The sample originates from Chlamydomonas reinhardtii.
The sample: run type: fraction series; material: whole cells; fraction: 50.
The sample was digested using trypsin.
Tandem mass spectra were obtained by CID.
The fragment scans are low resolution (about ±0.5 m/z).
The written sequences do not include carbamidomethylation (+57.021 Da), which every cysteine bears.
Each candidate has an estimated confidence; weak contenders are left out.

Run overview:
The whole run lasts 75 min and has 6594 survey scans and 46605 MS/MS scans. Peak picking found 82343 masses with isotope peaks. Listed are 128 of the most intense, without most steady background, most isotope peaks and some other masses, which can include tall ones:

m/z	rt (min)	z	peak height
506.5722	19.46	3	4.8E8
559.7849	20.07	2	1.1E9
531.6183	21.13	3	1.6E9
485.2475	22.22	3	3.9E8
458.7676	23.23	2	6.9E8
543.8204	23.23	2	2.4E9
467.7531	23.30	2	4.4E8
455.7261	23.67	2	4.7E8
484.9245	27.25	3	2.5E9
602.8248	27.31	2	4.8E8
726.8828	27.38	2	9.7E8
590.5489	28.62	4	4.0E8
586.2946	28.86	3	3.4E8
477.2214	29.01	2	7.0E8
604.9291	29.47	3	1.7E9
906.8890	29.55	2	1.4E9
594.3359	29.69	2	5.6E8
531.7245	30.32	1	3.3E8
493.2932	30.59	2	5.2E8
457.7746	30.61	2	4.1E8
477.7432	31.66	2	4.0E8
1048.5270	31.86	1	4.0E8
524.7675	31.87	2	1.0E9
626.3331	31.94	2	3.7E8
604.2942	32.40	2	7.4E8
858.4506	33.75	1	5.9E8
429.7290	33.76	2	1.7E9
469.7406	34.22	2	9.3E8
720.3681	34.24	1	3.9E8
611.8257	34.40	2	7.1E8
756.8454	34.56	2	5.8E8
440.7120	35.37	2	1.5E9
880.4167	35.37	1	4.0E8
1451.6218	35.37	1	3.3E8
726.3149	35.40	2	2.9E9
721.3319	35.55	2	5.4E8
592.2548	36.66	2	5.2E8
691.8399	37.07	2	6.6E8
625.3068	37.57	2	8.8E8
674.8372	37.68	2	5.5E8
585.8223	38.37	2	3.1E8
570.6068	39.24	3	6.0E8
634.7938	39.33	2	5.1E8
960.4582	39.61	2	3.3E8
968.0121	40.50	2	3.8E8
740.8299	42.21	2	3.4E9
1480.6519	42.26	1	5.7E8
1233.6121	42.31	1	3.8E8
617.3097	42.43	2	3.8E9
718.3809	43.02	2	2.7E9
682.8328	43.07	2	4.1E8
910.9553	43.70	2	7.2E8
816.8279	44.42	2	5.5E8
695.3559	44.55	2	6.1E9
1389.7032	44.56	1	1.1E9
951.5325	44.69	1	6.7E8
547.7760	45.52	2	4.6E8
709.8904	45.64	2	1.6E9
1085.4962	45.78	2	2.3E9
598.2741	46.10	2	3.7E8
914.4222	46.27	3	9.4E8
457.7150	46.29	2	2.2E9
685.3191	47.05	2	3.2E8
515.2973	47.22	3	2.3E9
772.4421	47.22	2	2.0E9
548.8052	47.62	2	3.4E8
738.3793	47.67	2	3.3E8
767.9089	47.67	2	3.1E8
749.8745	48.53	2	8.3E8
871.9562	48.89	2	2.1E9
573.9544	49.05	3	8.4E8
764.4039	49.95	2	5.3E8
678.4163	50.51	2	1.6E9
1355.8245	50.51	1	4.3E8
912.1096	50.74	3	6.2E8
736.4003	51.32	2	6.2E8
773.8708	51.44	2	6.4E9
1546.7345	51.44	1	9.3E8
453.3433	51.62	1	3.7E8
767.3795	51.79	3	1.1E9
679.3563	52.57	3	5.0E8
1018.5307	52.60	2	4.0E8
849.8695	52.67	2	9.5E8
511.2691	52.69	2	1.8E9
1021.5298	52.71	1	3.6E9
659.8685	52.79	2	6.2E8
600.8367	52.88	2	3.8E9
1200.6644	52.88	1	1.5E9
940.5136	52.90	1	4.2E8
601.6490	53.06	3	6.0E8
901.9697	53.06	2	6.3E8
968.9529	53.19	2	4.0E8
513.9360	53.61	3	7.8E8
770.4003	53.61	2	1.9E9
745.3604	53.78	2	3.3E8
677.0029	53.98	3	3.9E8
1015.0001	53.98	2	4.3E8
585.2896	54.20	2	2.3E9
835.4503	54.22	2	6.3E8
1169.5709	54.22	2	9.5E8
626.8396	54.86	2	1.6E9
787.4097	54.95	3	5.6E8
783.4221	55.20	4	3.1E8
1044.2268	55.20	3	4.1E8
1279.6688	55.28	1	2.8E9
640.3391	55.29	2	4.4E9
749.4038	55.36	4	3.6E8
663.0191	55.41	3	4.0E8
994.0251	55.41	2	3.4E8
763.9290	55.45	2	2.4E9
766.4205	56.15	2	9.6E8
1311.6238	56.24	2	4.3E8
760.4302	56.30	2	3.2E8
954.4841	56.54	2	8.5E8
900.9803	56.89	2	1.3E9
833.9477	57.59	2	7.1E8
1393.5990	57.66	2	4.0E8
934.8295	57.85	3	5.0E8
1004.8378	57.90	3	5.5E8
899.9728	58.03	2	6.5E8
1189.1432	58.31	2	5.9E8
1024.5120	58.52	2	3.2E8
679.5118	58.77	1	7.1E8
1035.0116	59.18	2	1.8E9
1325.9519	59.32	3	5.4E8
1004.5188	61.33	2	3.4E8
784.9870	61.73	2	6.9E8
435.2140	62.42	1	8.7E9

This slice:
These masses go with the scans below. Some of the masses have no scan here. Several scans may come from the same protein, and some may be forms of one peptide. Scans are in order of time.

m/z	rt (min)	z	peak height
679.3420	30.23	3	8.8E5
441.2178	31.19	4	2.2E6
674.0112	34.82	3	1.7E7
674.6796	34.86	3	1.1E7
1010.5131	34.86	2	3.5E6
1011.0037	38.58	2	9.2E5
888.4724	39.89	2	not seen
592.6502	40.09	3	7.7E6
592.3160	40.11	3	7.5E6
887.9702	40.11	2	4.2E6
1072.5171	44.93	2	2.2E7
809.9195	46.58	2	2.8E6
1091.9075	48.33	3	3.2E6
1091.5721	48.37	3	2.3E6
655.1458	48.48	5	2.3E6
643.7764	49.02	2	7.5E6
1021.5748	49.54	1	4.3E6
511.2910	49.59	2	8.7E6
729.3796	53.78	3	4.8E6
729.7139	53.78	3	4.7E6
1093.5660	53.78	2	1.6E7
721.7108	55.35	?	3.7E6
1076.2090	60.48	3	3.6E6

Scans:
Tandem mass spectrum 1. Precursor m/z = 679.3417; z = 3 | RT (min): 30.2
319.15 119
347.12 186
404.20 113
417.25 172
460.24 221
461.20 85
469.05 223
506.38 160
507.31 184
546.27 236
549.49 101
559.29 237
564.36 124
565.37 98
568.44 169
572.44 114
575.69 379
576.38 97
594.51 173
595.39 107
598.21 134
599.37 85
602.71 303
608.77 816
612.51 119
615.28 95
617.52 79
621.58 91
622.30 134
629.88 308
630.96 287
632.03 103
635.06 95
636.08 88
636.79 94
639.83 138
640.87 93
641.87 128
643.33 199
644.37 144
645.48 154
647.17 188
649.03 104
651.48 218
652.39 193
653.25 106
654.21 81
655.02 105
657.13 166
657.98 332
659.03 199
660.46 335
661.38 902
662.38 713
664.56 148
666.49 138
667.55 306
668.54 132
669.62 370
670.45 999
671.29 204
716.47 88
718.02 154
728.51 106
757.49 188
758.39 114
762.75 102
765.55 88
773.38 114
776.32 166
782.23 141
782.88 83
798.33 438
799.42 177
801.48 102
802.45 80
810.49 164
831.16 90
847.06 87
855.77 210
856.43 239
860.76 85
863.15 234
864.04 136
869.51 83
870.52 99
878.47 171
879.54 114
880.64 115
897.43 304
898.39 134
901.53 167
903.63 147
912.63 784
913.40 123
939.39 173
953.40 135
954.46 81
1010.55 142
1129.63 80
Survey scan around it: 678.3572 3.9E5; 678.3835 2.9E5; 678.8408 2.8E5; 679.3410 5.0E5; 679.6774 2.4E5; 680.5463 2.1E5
Best match: LVLM(+15.99)ENGKPVYTEEGNAR
Confidence: very high, 99%
Runners-up: none found
Protein: CBM20 domain-containing protein (CHLRE_09g394547v5, A0A2K3DEF9)
Fragment assignments: y4 (417.25), y5 (546.27), y7 (776.32), y8 (939.39), y10^2 (568.44), y13^2 (718.02), y16^2 (912.63), y16^3 (608.77), b6 (716.47), b7 (773.38), b8 (901.53), b10^2 (549.49), b14^2 (810.49)

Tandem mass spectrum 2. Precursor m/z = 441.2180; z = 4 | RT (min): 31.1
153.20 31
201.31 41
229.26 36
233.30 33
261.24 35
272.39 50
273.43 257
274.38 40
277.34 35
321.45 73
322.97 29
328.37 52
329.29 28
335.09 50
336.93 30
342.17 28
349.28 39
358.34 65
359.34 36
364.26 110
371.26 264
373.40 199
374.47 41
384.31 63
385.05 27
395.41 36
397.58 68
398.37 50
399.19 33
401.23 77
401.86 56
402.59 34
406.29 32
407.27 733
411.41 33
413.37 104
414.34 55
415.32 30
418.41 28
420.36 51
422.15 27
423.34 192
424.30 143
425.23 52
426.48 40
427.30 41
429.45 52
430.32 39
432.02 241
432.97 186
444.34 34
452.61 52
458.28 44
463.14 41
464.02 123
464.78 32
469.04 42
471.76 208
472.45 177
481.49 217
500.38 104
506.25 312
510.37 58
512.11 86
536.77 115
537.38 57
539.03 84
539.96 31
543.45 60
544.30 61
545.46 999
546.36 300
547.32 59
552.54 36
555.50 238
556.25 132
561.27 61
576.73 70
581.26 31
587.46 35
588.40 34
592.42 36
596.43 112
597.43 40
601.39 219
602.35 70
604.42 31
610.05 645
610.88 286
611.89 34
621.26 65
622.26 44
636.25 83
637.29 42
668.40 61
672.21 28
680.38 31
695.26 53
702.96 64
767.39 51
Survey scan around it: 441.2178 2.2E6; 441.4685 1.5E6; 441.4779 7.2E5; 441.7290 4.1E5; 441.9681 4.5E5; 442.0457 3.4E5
Best match: PMEWQEGHSHVAVVR
Confidence: very high, 99%
Runners-up: none found
Protein: CBM20 domain-containing protein (CHLRE_09g394547v5, A0A2K3DEF9)
Fragment assignments: y3 (373.40), y5 (543.45), y6 (680.38), y9^2 (481.49), y10^2 (545.46), y10^3 (364.26), y11^2 (610.05), y13^3 (512.11), b4 (544.30), b5 (672.21), b12^3 (464.02), y9-H2O^2 (472.45), y11^3 or b10^3 (407.27), y3 M+1 (374.47)

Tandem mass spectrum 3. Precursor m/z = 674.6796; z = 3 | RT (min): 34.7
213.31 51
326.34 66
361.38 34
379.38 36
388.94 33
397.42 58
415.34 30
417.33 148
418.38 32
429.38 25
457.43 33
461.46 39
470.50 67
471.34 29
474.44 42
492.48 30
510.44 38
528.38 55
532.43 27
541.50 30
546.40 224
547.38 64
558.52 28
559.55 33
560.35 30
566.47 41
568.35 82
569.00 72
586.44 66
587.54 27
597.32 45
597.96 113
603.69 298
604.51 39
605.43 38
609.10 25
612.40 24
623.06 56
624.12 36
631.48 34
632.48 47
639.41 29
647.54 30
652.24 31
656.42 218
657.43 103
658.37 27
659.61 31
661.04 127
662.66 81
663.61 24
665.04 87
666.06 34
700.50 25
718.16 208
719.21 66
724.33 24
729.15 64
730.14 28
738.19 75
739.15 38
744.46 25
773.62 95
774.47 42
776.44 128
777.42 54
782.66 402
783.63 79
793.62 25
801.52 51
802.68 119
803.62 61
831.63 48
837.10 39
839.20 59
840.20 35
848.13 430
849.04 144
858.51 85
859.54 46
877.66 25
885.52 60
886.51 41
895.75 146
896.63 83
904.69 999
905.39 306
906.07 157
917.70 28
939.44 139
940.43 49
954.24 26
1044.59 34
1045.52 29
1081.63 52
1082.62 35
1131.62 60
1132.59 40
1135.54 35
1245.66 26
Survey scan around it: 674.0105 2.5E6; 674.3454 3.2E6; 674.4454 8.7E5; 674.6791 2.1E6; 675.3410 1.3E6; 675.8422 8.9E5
Best match: LVLMENGKPVYTEEGNAR as its M+2 isotope
Confidence: very high, 98%
Runners-up: none found
Protein: CBM20 domain-containing protein (CHLRE_09g394547v5, A0A2K3DEF9)
Fragment assignments: y4 (417.33), y5 (546.40), y7 (776.44), y8 (939.44), y10 (1135.54), y12^2 (661.04), y13^2 (718.16), y14^2 (782.66), y15^2 (848.13), y16^2 (904.69), y16^3 (603.69), b2 (213.31), b3 (326.34), b4 (457.43), b5 (586.44), b6 (700.50), b8 (885.52), b10 (1081.63), b14^2 (802.68), y5-H2O (528.38), y14-H2O^2 (773.62), y16-H2O^2 (895.75), y10^2 or b5-H2O (568.35), y4 M+1 (418.38), y5 M+1 (547.38), b5 M+1 (587.54), y7 M+1 (777.42), b8 M+1 (886.51), y8 M+1 (940.43), b10 M+1 (1082.62)

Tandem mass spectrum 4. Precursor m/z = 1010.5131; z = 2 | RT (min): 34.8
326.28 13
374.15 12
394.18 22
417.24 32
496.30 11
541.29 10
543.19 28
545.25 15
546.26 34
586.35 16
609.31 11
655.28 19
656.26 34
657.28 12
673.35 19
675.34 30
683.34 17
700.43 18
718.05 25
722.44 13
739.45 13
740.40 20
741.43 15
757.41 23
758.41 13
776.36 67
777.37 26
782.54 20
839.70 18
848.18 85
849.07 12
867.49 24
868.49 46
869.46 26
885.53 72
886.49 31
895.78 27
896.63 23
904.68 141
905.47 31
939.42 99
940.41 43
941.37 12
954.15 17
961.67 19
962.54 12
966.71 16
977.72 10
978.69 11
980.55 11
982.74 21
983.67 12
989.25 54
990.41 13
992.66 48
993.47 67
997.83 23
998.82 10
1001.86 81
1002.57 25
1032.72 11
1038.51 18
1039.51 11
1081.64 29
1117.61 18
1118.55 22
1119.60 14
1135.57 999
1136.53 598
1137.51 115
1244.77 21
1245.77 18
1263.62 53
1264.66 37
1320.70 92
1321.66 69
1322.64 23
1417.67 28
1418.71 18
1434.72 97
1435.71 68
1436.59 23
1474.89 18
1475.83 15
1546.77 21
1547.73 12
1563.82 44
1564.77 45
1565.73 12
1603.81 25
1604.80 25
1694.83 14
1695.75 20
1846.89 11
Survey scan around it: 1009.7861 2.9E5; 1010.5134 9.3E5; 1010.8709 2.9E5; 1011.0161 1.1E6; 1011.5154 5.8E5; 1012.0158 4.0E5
Relative to scan 1, this peptide measures about 15.99 Da lighter. Shared peaks include scan 1's y4, y5, y7, y8 and y13^2. Shifted by that mass, divided by the ion's charge: scan 1's b7 to 757.41, b8 to 885.53, y16^2 to 904.68.
Best match: LVLMENGKPVYTEEGNAR
Confidence: very high, 99%
Runners-up: none found
Protein: CBM20 domain-containing protein (CHLRE_09g394547v5, A0A2K3DEF9)
Fragment assignments: y4 (417.24), y5 (546.26), y6 (675.34), y7 (776.36), y8 (939.42), y10 (1135.57), y11 (1263.62), y12 (1320.70), y13 (1434.72), y13^2 (718.05), y14 (1563.82), y15^2 (848.18), y16^2 (904.68), b7 (757.41), b8 (885.53), b10 (1081.64), b11 (1244.77), b14 (1603.81), y10-NH3 (1118.55), y13-NH3 (1417.67), y14-NH3 (1546.77), b8-H2O (867.49), b8-NH3 (868.49), p-H2O^2 (1001.86), y7 M+1 (777.37), b8-NH3 M+1 (869.46), b8 M+1 (886.49), y8 M+1 (940.41), y10-NH3 M+1 (1119.60), y10 M+1 (1136.53), b11 M+1 (1245.77), y11 M+1 (1264.66), y12 M+1 (1321.66), y13-NH3 M+1 (1418.71), y13 M+1 (1435.71), y14-NH3 M+1 (1547.73), y14 M+1 (1564.77), b14 M+1 (1604.80)

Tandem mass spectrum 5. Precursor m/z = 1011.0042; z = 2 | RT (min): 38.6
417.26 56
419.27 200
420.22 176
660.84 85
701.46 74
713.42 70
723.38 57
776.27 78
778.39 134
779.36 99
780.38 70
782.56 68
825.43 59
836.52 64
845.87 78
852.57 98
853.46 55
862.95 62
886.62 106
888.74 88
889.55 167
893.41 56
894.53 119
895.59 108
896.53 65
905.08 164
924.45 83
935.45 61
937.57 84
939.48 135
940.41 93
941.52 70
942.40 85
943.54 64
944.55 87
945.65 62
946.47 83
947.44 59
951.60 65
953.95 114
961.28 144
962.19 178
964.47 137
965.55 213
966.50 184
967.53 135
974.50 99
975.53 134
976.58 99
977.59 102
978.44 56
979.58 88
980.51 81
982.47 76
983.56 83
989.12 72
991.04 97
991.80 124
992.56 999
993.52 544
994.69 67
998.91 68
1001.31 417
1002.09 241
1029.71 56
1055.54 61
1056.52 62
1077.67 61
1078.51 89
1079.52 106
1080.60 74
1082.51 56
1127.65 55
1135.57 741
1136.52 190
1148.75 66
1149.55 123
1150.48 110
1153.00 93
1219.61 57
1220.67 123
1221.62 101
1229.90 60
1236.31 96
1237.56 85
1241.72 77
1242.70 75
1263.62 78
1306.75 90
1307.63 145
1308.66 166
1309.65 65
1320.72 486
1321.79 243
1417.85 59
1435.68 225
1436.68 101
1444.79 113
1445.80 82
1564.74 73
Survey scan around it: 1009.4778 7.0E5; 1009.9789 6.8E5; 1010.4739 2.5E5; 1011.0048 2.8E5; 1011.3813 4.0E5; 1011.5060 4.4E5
Compared with scan 4, this peptide measures about 0.98 Da heavier. The peaks in common include that scan's y4, y7, y8, y10, y11, y12 and y16^2.
Best match: LVLMEN(+0.98)GKPVYTEEGNAR
Confidence: very high, 99%
Runners-up: none found
Protein: CBM20 domain-containing protein (CHLRE_09g394547v5, A0A2K3DEF9)
Fragment assignments: y4 (417.26), y7 (776.27), y8 (939.48), y10 (1135.57), y11 (1263.62), y12 (1320.72), y12^2 (660.84), y13 (1435.68), y14 (1564.74), y16^2 (905.08), b6 (701.46), b8 (886.62), b9 (983.56), b10 (1082.51), y13-H2O (1417.85), b9-H2O (965.55), y8 M+1 (940.41), y10 M+1 (1136.52), y12 M+1 (1321.79), y13 M+1 (1436.68)

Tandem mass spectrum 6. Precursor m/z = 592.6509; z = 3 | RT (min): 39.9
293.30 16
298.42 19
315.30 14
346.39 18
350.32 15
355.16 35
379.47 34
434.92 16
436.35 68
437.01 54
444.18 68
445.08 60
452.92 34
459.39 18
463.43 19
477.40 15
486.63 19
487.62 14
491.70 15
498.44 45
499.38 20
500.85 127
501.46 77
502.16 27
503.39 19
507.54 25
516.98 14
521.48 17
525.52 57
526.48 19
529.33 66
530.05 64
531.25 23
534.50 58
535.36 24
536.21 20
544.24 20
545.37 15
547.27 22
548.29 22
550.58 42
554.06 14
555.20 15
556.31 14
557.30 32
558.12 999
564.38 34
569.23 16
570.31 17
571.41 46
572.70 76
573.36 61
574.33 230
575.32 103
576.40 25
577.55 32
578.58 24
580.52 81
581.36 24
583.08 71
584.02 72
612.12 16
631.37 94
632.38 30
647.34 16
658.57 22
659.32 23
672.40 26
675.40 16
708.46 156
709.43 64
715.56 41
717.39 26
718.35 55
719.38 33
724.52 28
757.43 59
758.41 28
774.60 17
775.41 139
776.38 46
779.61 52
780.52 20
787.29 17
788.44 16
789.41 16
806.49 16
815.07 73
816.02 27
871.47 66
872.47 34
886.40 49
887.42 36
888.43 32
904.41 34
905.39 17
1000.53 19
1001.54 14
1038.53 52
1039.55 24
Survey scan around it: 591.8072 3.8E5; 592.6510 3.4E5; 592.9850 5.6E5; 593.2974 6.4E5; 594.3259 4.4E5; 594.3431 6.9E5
Best match: RVELPLYEGSGDIQAK as its M+1 isotope
Confidence: very high, 99%
Runners-up: none found
Protein: CBM20 domain-containing protein (CHLRE_09g394547v5, A0A2K3DEF9)
Fragment assignments: y5 (574.33), y6 (631.37), y7 (718.35), y8 (775.41), y9 (904.41), b6 (708.46), b7 (871.47), b8^2 (500.85), b9^2 (529.33), y5-NH3 (557.30), y5 M+1 (575.32), y6 M+1 (632.38), b6 M+1 (709.43), y7 M+1 (719.38), y8 M+1 (776.38), b7 M+1 (872.47), y9 M+1 (905.39)

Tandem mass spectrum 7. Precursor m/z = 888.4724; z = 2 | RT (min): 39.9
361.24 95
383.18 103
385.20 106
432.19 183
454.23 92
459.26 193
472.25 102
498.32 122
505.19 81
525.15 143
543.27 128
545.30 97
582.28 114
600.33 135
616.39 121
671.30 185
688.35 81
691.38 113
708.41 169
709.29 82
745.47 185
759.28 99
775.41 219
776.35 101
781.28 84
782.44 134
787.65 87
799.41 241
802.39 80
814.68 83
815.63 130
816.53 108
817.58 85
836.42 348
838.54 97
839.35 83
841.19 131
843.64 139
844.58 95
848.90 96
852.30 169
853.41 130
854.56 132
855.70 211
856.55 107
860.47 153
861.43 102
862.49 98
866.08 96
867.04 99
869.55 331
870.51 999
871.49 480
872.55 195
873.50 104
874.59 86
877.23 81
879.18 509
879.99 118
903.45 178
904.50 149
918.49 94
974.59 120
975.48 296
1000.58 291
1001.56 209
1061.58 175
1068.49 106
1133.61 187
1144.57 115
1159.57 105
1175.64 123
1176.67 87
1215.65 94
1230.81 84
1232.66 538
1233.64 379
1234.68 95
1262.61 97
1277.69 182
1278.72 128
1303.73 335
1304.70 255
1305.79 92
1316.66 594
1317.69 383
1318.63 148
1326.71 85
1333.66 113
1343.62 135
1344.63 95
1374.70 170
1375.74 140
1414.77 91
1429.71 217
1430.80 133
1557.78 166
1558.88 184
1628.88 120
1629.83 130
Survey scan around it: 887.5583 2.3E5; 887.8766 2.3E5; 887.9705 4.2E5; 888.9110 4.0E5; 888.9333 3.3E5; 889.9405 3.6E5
Best match: RVELPLYEGSGDIQAK as its M+1 isotope
Confidence: very high, 99%
Runners-up: none found
Protein: CBM20 domain-containing protein (CHLRE_09g394547v5, A0A2K3DEF9)
Fragment assignments: y4 (459.26), y8 (775.41), y12 (1277.69), b3 (385.20), b4 (498.32), b6 (708.41), b8 (1000.58), b10 (1144.57), b12 (1316.66), b13 (1429.71), b14 (1557.78), b15 (1628.88), b6-NH3 (691.38), b7-NH3 (854.56), p-H2O^2 (879.18), b6 M+1 (709.29), y8 M+1 (776.35), b8 M+1 (1001.56), y12 M+1 (1278.72), b12 M+1 (1317.69), b13 M+1 (1430.80), b14 M+1 (1558.88), b15 M+1 (1629.83)

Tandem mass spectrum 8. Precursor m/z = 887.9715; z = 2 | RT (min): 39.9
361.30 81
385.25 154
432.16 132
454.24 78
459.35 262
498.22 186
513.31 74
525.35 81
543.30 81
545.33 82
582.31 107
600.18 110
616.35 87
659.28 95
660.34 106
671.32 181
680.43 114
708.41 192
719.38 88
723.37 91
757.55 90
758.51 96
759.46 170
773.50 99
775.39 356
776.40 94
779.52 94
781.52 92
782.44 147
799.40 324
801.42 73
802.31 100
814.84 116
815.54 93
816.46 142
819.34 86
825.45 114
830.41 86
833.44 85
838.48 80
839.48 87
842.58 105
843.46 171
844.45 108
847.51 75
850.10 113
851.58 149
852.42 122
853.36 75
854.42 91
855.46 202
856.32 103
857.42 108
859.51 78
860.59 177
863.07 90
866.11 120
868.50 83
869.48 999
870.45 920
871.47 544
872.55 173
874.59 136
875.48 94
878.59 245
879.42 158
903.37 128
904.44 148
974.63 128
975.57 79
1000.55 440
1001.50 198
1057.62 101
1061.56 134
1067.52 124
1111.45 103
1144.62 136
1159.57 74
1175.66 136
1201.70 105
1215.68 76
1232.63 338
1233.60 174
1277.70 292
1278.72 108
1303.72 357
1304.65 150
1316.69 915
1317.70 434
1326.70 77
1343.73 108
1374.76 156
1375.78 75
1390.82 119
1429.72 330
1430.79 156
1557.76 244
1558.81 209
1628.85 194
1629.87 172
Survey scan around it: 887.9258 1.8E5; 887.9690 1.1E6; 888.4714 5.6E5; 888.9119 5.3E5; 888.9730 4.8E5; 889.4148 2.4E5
Best match: RVELPLYEGSGDIQAK
Confidence: very high, 99%
Runners-up: none found
Protein: CBM20 domain-containing protein (CHLRE_09g394547v5, A0A2K3DEF9)
Fragment assignments: y4 (459.35), y8 (775.39), y9 (904.44), y10 (1067.52), y12 (1277.70), y13 (1390.82), b3 (385.25), b4 (498.22), b6 (708.41), b8 (1000.55), b9 (1057.62), b10 (1144.62), b11 (1201.70), b12 (1316.69), b13 (1429.72), b14 (1557.76), b15 (1628.85), b7-NH3 (854.42), a6 (680.43), a7 (843.46), y8 M+1 (776.40), b8 M+1 (1001.50), y12 M+1 (1278.72), b12 M+1 (1317.70), b13 M+1 (1430.79), b14 M+1 (1558.81), b15 M+1 (1629.87)

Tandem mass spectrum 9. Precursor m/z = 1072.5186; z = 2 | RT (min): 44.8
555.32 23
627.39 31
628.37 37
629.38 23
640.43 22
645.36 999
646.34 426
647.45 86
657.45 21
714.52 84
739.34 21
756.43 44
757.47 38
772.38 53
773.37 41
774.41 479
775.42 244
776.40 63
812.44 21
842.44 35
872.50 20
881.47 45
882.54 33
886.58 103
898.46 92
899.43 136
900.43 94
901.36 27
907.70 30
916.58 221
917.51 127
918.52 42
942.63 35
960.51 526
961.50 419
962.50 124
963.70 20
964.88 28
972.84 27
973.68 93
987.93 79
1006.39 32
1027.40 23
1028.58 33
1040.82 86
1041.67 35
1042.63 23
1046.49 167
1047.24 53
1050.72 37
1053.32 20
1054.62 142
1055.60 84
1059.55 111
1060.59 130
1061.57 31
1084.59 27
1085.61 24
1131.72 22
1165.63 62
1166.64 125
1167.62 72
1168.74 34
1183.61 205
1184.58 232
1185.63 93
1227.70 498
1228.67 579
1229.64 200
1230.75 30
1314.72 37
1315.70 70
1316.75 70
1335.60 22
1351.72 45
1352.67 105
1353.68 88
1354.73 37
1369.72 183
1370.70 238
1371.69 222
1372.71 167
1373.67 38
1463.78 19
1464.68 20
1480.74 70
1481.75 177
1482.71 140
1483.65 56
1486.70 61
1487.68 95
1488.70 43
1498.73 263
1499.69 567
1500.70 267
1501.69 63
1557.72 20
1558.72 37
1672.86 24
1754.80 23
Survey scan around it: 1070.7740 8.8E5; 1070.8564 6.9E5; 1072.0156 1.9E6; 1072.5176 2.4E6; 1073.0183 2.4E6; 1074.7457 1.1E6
Best match: VVICNADGSPAVWEPGTTNR as its M+1 isotope
Confidence: very high, 98%
Runners-up: none found
Protein: CBM20 domain-containing protein (CHLRE_09g394547v5, A0A2K3DEF9)
Fragment assignments: y6 (645.36), y7 (774.41), y8 (960.51), y9 (1059.55), y11 (1227.70), y12 (1314.72), y13 (1371.69), y14 (1486.70), y15 (1557.72), b6 (657.45), b7 (772.38), b11 (1084.59), b12 (1183.61), b13 (1369.72), b14 (1498.73), y6-H2O (627.39), y6-NH3 (628.37), y7-H2O (756.43), b6-NH3 (640.43), b8-NH3 (812.44), b9-H2O (898.46), b9-NH3 (899.43), b12-H2O (1165.63), b12-NH3 (1166.64), b13-H2O (1351.72), b13-NH3 (1352.67), b14-H2O (1480.74), b14-NH3 (1481.75), b9 or y17^2 (916.58), y6 M+1 (646.34), y7 M+1 (775.42), b9-NH3 M+1 (900.43), b12-NH3 M+1 (1167.62), y13 M+1 (1372.71), b14-NH3 M+1 (1482.71)

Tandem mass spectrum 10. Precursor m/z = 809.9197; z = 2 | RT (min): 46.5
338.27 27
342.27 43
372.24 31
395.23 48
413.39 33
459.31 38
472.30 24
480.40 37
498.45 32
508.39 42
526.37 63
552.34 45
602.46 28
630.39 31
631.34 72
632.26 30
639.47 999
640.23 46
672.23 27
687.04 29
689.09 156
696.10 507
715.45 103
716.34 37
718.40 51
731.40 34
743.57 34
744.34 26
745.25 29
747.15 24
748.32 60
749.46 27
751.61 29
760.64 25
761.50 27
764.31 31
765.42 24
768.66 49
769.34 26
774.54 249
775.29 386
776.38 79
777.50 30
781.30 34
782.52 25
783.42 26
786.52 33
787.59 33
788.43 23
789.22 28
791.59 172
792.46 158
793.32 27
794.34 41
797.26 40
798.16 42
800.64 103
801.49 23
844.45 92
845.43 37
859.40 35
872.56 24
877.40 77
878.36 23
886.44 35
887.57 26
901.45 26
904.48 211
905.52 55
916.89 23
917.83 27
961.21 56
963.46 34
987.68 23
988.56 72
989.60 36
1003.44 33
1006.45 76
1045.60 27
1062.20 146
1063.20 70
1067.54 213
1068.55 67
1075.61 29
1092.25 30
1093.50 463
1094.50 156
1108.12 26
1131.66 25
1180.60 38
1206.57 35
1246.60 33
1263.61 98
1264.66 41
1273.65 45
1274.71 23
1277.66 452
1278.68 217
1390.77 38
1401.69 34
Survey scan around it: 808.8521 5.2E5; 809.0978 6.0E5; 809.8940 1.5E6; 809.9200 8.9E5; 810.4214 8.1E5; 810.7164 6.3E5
Against scan 8, the neutral mass is about 156.10 Da lighter. Shared peaks include that scan's y4, y8, y9, y10, y12 and y13. Shifted by that mass: scan 8's b4 to 342.27 (b3 here), b6 to 552.34 (b5 here), b8 to 844.45 (b7 here), b9 to 901.45 (b8 here), b10 to 988.56 (b9 here).
Best match: VELPLYEGSGDIQAK
Confidence: very high, 99%
Runners-up: none found
Protein: CBM20 domain-containing protein (CHLRE_09g394547v5, A0A2K3DEF9)
Fragment assignments: y4 (459.31), y6 (631.34), y7 (718.40), y8 (775.29), y9 (904.48), y10 (1067.54), y11 (1180.60), y12 (1277.66), y12^2 (639.47), y13 (1390.77), y13^2 (696.10), b3 (342.27), b5 (552.34), b6 (715.45), b7 (844.45), b8 (901.45), b9 (988.56), b10 (1045.60), b12 (1273.65), b13 (1401.69), y9-H2O (886.44), y6 M+1 (632.26), b6 M+1 (716.34), y8 M+1 (776.38), b7 M+1 (845.43), y9 M+1 (905.52), b9 M+1 (989.60), y10 M+1 (1068.55), b12 M+1 (1274.71), y12 M+1 (1278.68)

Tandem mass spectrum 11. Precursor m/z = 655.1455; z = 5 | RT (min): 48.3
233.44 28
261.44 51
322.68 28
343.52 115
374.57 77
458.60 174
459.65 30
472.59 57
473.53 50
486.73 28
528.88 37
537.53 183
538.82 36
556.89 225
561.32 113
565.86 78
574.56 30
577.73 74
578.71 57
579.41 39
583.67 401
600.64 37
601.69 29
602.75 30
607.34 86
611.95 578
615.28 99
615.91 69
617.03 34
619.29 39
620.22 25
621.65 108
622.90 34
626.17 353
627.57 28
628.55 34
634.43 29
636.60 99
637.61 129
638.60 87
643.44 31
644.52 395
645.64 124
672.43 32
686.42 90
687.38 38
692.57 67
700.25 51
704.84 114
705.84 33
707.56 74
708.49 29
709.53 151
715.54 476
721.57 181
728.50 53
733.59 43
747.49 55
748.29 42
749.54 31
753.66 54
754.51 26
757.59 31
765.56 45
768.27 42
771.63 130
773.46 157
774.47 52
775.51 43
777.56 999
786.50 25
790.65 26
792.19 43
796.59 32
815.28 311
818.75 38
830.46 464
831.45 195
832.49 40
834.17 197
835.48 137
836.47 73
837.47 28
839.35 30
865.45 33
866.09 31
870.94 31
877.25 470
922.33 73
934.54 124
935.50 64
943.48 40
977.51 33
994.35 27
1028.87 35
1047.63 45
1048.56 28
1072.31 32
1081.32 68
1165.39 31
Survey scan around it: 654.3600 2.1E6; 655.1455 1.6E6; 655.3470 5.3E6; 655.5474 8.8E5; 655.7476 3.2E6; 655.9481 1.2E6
Best match: FIVPHHVTKPGQQLFLSGSSPALGEWDPAR
Confidence: very high, 99%
Runners-up: none found
Protein: CBM20 domain-containing protein (CHLRE_09g394547v5, A0A2K3DEF9)
Fragment assignments: y3 (343.52), y4 (458.60), y5 (644.52), y6 (773.46), y7 (830.46), y8 (943.48), y14^2 (715.54), b2 (261.44), b11^2 (607.34), b16^3 (615.28), b22^3 (777.56), b24^3 (834.17), b25^3 (877.25), y4 M+1 (459.65), y5 M+1 (645.64), y6 M+1 (774.47), y7 M+1 (831.45)

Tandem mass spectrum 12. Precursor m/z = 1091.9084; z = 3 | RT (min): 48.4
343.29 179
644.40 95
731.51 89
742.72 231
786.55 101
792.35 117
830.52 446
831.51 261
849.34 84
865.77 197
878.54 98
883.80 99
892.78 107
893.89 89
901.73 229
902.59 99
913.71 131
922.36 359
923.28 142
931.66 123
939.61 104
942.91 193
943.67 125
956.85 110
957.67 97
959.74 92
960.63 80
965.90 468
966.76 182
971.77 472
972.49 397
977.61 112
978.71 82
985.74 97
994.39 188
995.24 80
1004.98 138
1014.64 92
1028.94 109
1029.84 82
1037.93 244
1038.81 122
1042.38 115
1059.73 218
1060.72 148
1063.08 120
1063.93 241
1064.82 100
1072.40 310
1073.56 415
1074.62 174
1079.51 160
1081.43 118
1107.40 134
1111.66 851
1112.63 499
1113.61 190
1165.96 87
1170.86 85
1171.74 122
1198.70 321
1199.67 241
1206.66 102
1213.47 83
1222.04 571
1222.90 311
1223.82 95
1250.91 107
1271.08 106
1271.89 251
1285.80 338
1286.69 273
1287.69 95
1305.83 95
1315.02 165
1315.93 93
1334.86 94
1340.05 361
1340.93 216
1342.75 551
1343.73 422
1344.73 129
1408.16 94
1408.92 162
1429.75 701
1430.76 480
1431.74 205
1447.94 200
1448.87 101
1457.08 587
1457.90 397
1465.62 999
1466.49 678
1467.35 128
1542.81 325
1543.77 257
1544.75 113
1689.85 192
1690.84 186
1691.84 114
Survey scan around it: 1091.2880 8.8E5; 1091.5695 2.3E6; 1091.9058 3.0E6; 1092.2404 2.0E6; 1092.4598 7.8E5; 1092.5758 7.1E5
Best match: FIVPHHVTKPGQQ(+0.98)LFLSGSSPALGEWDPAR as its M+1 isotope
Confidence: low, 60%
Runners-up: FIVPHHVTKPGQ(+0.98)QLFLSGSSPALGEWDPAR as its M+1 isotope (very low, 25%)
Protein: CBM20 domain-containing protein (CHLRE_09g394547v5, A0A2K3DEF9)
Fragment assignments for the leading candidate: y3 (343.29), y5 (644.40), y9 (1014.64), y10 (1111.66), y11 (1198.70), y12 (1285.80), y13 (1342.75), y14 (1429.75), y15 (1542.81), y16 (1689.85), y22^2 (1171.74), y24^2 (1271.89), y25^2 (1340.05), b6 (731.51), b8 (931.66), b9 (1059.73), b22^2 (1165.96), b24^2 (1250.91), b27^2 (1465.62), b18-H2O^2 (985.74), y7 or b7 (830.52), y23^2 or b23^2 (1222.04), b27-H2O^2 or y27^2 (1457.08), b9 M+1 (1060.72), y10 M+1 (1112.63), y11 M+1 (1199.67), y12 M+1 (1286.69), y13 M+1 (1343.73), y14 M+1 (1430.76), y15 M+1 (1543.77), y16 M+1 (1690.84)

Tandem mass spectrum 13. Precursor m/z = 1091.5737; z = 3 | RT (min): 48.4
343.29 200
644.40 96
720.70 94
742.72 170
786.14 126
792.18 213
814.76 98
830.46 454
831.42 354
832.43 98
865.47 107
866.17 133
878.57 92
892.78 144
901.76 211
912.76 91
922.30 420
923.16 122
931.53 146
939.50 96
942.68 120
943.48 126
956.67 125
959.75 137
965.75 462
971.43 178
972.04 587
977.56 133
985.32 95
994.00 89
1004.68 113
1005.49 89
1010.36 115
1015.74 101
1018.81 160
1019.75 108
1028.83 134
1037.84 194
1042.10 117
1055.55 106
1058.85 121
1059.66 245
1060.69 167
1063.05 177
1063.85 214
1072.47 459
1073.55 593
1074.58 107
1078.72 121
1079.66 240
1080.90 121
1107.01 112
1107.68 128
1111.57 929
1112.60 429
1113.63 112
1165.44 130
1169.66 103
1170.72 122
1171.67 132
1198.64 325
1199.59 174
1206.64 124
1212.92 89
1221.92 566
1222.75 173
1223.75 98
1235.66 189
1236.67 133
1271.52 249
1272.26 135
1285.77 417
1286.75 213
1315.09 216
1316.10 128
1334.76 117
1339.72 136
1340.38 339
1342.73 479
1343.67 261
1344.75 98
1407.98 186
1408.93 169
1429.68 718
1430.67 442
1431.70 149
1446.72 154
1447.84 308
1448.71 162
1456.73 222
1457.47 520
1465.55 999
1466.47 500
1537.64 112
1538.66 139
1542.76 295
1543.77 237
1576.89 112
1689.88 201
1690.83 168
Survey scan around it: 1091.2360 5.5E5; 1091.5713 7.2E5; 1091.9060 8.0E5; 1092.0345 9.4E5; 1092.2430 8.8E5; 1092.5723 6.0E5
Best match: FIVPHHVTKPGQQLFLSGSSPALGEWDPAR as its M+1 isotope
Confidence: very high, 98%
Runners-up: none found
Protein: CBM20 domain-containing protein (CHLRE_09g394547v5, A0A2K3DEF9)
Fragment assignments: y3 (343.29), y5 (644.40), y7 (830.46), y8 (943.48), y10 (1111.57), y11 (1198.64), y12 (1285.77), y13 (1342.73), y14 (1429.68), y15 (1542.76), y16 (1689.88), y20^2 (1058.85), y21^2 (1107.01), y24^2 (1271.52), y25^2 (1339.72), b8 (931.53), b9 (1059.66), b14^2 (792.18), b15^2 (865.47), b16^2 (922.30), b17^2 (965.75), b19^2 (1037.84), b22^2 (1165.44), b25^2 (1315.09), b26^2 (1407.98), b27^2 (1465.55), y23^2 or b23^2 (1221.92), b9 M+1 (1060.69), y10 M+1 (1112.60), y11 M+1 (1199.59), y12 M+1 (1286.75), y13 M+1 (1343.67), y14 M+1 (1430.67), y15 M+1 (1543.77), y16 M+1 (1690.83)

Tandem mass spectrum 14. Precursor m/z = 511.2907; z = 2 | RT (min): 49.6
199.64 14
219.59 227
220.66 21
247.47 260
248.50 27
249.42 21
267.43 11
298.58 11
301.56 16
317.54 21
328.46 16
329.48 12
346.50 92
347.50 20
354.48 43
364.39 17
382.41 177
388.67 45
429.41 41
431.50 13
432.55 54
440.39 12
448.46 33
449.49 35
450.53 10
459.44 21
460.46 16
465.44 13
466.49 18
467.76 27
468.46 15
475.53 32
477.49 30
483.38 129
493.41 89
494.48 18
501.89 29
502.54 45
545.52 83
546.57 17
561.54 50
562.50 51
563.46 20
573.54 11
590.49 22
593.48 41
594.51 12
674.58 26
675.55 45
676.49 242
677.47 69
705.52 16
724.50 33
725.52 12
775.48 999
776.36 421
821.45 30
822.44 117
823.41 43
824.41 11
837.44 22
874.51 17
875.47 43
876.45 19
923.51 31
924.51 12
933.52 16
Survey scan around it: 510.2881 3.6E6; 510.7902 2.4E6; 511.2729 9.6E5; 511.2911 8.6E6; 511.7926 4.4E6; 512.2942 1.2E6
Best match: FVVMLDGIK
Confidence: very high, 99%
Runners-up: none found
Protein: CBM20 domain-containing protein (CHLRE_09g394547v5, A0A2K3DEF9)
Fragment assignments: y3 (317.54), y4 (432.55), y5 (545.52), y6 (676.49), y7 (775.48), b2 (247.47), b3 (346.50), b4 (477.49), b5 (590.49), b8 (875.47), b4-H2O (459.44), a4 (449.49), a5 (562.50), p-H2O^2 (502.54), y5 M+1 (546.57), y6 M+1 (677.47), y7 M+1 (776.36), b8 M+1 (876.45)

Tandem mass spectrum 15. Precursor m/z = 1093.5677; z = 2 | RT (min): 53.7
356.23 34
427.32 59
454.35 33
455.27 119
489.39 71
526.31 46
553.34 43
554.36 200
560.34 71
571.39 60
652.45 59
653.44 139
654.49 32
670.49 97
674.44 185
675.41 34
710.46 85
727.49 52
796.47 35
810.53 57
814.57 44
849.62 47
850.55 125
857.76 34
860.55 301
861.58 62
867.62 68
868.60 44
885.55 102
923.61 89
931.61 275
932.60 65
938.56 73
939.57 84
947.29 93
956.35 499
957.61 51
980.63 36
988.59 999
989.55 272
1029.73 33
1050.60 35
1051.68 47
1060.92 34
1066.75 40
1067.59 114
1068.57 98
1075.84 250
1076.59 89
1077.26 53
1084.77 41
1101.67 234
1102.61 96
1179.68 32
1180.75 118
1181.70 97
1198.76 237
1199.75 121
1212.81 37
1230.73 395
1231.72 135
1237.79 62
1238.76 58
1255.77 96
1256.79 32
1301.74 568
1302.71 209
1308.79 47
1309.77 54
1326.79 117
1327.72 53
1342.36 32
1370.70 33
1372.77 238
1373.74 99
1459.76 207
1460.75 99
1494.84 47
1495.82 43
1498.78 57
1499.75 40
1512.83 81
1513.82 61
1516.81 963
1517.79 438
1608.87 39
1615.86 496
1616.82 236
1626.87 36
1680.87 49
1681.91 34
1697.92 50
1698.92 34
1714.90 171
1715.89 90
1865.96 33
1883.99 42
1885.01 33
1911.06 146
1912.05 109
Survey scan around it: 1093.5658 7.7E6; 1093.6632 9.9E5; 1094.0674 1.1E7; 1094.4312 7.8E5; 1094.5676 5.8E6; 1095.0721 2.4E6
Best match: QFPVVVGSAAELGAWNAGEGVK
Confidence: very high, 99%
Runners-up: none found
Protein: CBM20 domain-containing protein (CHLRE_09g394547v5, A0A2K3DEF9)
Fragment assignments: y5 (489.39), y6 (560.34), y7 (674.44), y8 (860.55), y9 (931.61), y10 (988.59), y11 (1101.67), y12 (1230.73), y13 (1301.74), y14 (1372.77), y15 (1459.76), y16 (1516.81), y17 (1615.86), y18 (1714.90), y20 (1911.06), y20^2 (956.35), y21^2 (1029.73), b5 (571.39), b6 (670.49), b7 (727.49), b8 (814.57), b9 (885.55), b12 (1198.76), b13 (1255.77), b14 (1326.79), b15 (1512.83), b16 (1626.87), b19 (1883.99), y12-H2O (1212.81), y16-H2O (1498.78), y20-H2O^2 (947.29), b3-NH3 (356.23), b4-H2O (454.35), b4-NH3 (455.27), b5-H2O (553.34), b5-NH3 (554.36), b6-H2O (652.45), b6-NH3 (653.44), b7-NH3 (710.46), b8-H2O (796.47), b9-H2O (867.62), b10-H2O (938.56), b10-NH3 (939.57), b11-H2O (1067.59), b12-H2O (1180.75), b13-H2O (1237.79), b14-H2O (1308.79), b14-NH3 (1309.77), b15-H2O (1494.84), b16-H2O (1608.87), b17-NH3 (1680.87), b19-H2O (1865.96), b6-NH3 M+1 (654.49), y7 M+1 (675.41), y8 M+1 (861.58), y9 M+1 (932.60), y10 M+1 (989.55), y11 M+1 (1102.61), b12 M+1 (1199.75), y12 M+1 (1231.72), b13 M+1 (1256.79), y13 M+1 (1302.71), b14 M+1 (1327.72), y14 M+1 (1373.74), y15 M+1 (1460.75), b15 M+1 (1513.82), y16 M+1 (1517.79), y17 M+1 (1616.82), b17-NH3 M+1 (1681.91), y18 M+1 (1715.89), b19 M+1 (1885.01), y20 M+1 (1912.05)

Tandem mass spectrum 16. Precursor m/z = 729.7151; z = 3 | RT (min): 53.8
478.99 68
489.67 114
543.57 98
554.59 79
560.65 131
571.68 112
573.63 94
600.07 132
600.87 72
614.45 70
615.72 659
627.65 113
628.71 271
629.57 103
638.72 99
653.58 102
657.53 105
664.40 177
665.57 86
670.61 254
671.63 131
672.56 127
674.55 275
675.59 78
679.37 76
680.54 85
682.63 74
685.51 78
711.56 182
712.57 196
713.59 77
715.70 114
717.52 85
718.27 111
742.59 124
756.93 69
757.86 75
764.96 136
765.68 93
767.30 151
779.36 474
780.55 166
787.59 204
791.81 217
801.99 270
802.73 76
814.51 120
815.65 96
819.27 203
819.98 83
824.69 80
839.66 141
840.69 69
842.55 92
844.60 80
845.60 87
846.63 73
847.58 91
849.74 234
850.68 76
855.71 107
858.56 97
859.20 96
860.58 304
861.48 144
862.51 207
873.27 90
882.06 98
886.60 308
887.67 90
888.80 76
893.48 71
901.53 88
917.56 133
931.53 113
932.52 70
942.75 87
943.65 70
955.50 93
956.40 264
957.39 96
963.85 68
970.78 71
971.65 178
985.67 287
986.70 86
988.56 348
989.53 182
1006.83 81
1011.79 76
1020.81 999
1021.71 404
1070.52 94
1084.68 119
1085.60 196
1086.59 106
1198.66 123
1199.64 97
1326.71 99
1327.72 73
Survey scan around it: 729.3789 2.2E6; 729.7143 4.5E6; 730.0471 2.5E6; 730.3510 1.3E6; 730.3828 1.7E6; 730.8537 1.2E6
Best match: QFPVVVGSAAELGAWNAGEGVK as its M+1 isotope
Confidence: high, 95%
Runners-up: none found
Protein: CBM20 domain-containing protein (CHLRE_09g394547v5, A0A2K3DEF9)
Fragment assignments: y7 (674.55), y8 (860.58), y9 (931.53), y10 (988.56), y12^2 (615.72), b6 (670.61), b8 (814.51), b11 (1085.60), b12 (1198.66), b12^2 (600.07), b13^2 (628.71), b14 (1326.71), b15^2 (756.93), b19^2 (942.75), b21^2 (1020.81), y8-H2O (842.55), b21-H2O^2 (1011.79), b6 M+1 (671.63), y7 M+1 (675.59), y8 M+1 (861.48), y9 M+1 (932.52), y10 M+1 (989.53), b11 M+1 (1086.59), b12 M+1 (1199.64), b14 M+1 (1327.72)

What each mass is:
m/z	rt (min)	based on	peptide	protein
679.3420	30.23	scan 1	LVLM(+15.99)ENGKPVYTEEGNAR	CBM20 domain-containing protein (A0A2K3DEF9)
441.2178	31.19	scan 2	PMEWQEGHSHVAVVR	CBM20 domain-containing protein (A0A2K3DEF9)
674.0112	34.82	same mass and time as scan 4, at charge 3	LVLMENGKPVYTEEGNAR	CBM20 domain-containing protein (A0A2K3DEF9)
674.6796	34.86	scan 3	LVLMENGKPVYTEEGNAR as its M+2 isotope	CBM20 domain-containing protein (A0A2K3DEF9)
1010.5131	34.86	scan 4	LVLMENGKPVYTEEGNAR	CBM20 domain-containing protein (A0A2K3DEF9)
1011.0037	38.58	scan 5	LVLMEN(+0.98)GKPVYTEEGNAR	CBM20 domain-containing protein (A0A2K3DEF9)
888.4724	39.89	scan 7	RVELPLYEGSGDIQAK as its M+1 isotope	CBM20 domain-containing protein (A0A2K3DEF9)
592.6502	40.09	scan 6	RVELPLYEGSGDIQAK as its M+1 isotope	CBM20 domain-containing protein (A0A2K3DEF9)
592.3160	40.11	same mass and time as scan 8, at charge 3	RVELPLYEGSGDIQAK	CBM20 domain-containing protein (A0A2K3DEF9)
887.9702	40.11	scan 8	RVELPLYEGSGDIQAK	CBM20 domain-containing protein (A0A2K3DEF9)
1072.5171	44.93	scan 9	VVICNADGSPAVWEPGTTNR as its M+1 isotope	CBM20 domain-containing protein (A0A2K3DEF9)
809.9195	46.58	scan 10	VELPLYEGSGDIQAK	CBM20 domain-containing protein (A0A2K3DEF9)
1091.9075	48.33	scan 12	FIVPHHVTKPGQQ(+0.98)LFLSGSSPALGEWDPAR as its M+1 isotope (uncertain)	CBM20 domain-containing protein (A0A2K3DEF9)
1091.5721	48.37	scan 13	FIVPHHVTKPGQQLFLSGSSPALGEWDPAR as its M+1 isotope	CBM20 domain-containing protein (A0A2K3DEF9)
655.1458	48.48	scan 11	FIVPHHVTKPGQQLFLSGSSPALGEWDPAR	CBM20 domain-containing protein (A0A2K3DEF9)
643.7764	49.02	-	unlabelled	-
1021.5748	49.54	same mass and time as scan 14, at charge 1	FVVMLDGIK	CBM20 domain-containing protein (A0A2K3DEF9)
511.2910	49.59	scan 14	FVVMLDGIK	CBM20 domain-containing protein (A0A2K3DEF9)
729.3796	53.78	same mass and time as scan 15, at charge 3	QFPVVVGSAAELGAWNAGEGVK	CBM20 domain-containing protein (A0A2K3DEF9)
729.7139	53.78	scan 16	QFPVVVGSAAELGAWNAGEGVK as its M+1 isotope	CBM20 domain-containing protein (A0A2K3DEF9)
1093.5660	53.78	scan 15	QFPVVVGSAAELGAWNAGEGVK	CBM20 domain-containing protein (A0A2K3DEF9)
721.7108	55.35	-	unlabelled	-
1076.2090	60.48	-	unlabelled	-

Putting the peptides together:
- Scans 1, 2, 3, 4, 5, 6, 7, 8, 9, 10, 11, 12, 13, 14, 15 and 16: 8 peptides of CBM20 domain-containing protein (CHLRE_09g394547v5, A0A2K3DEF9). These scans cover residues 96-125, 128-142, 153-170, 243-251, 256-277 and 289-324 of its 521 residues.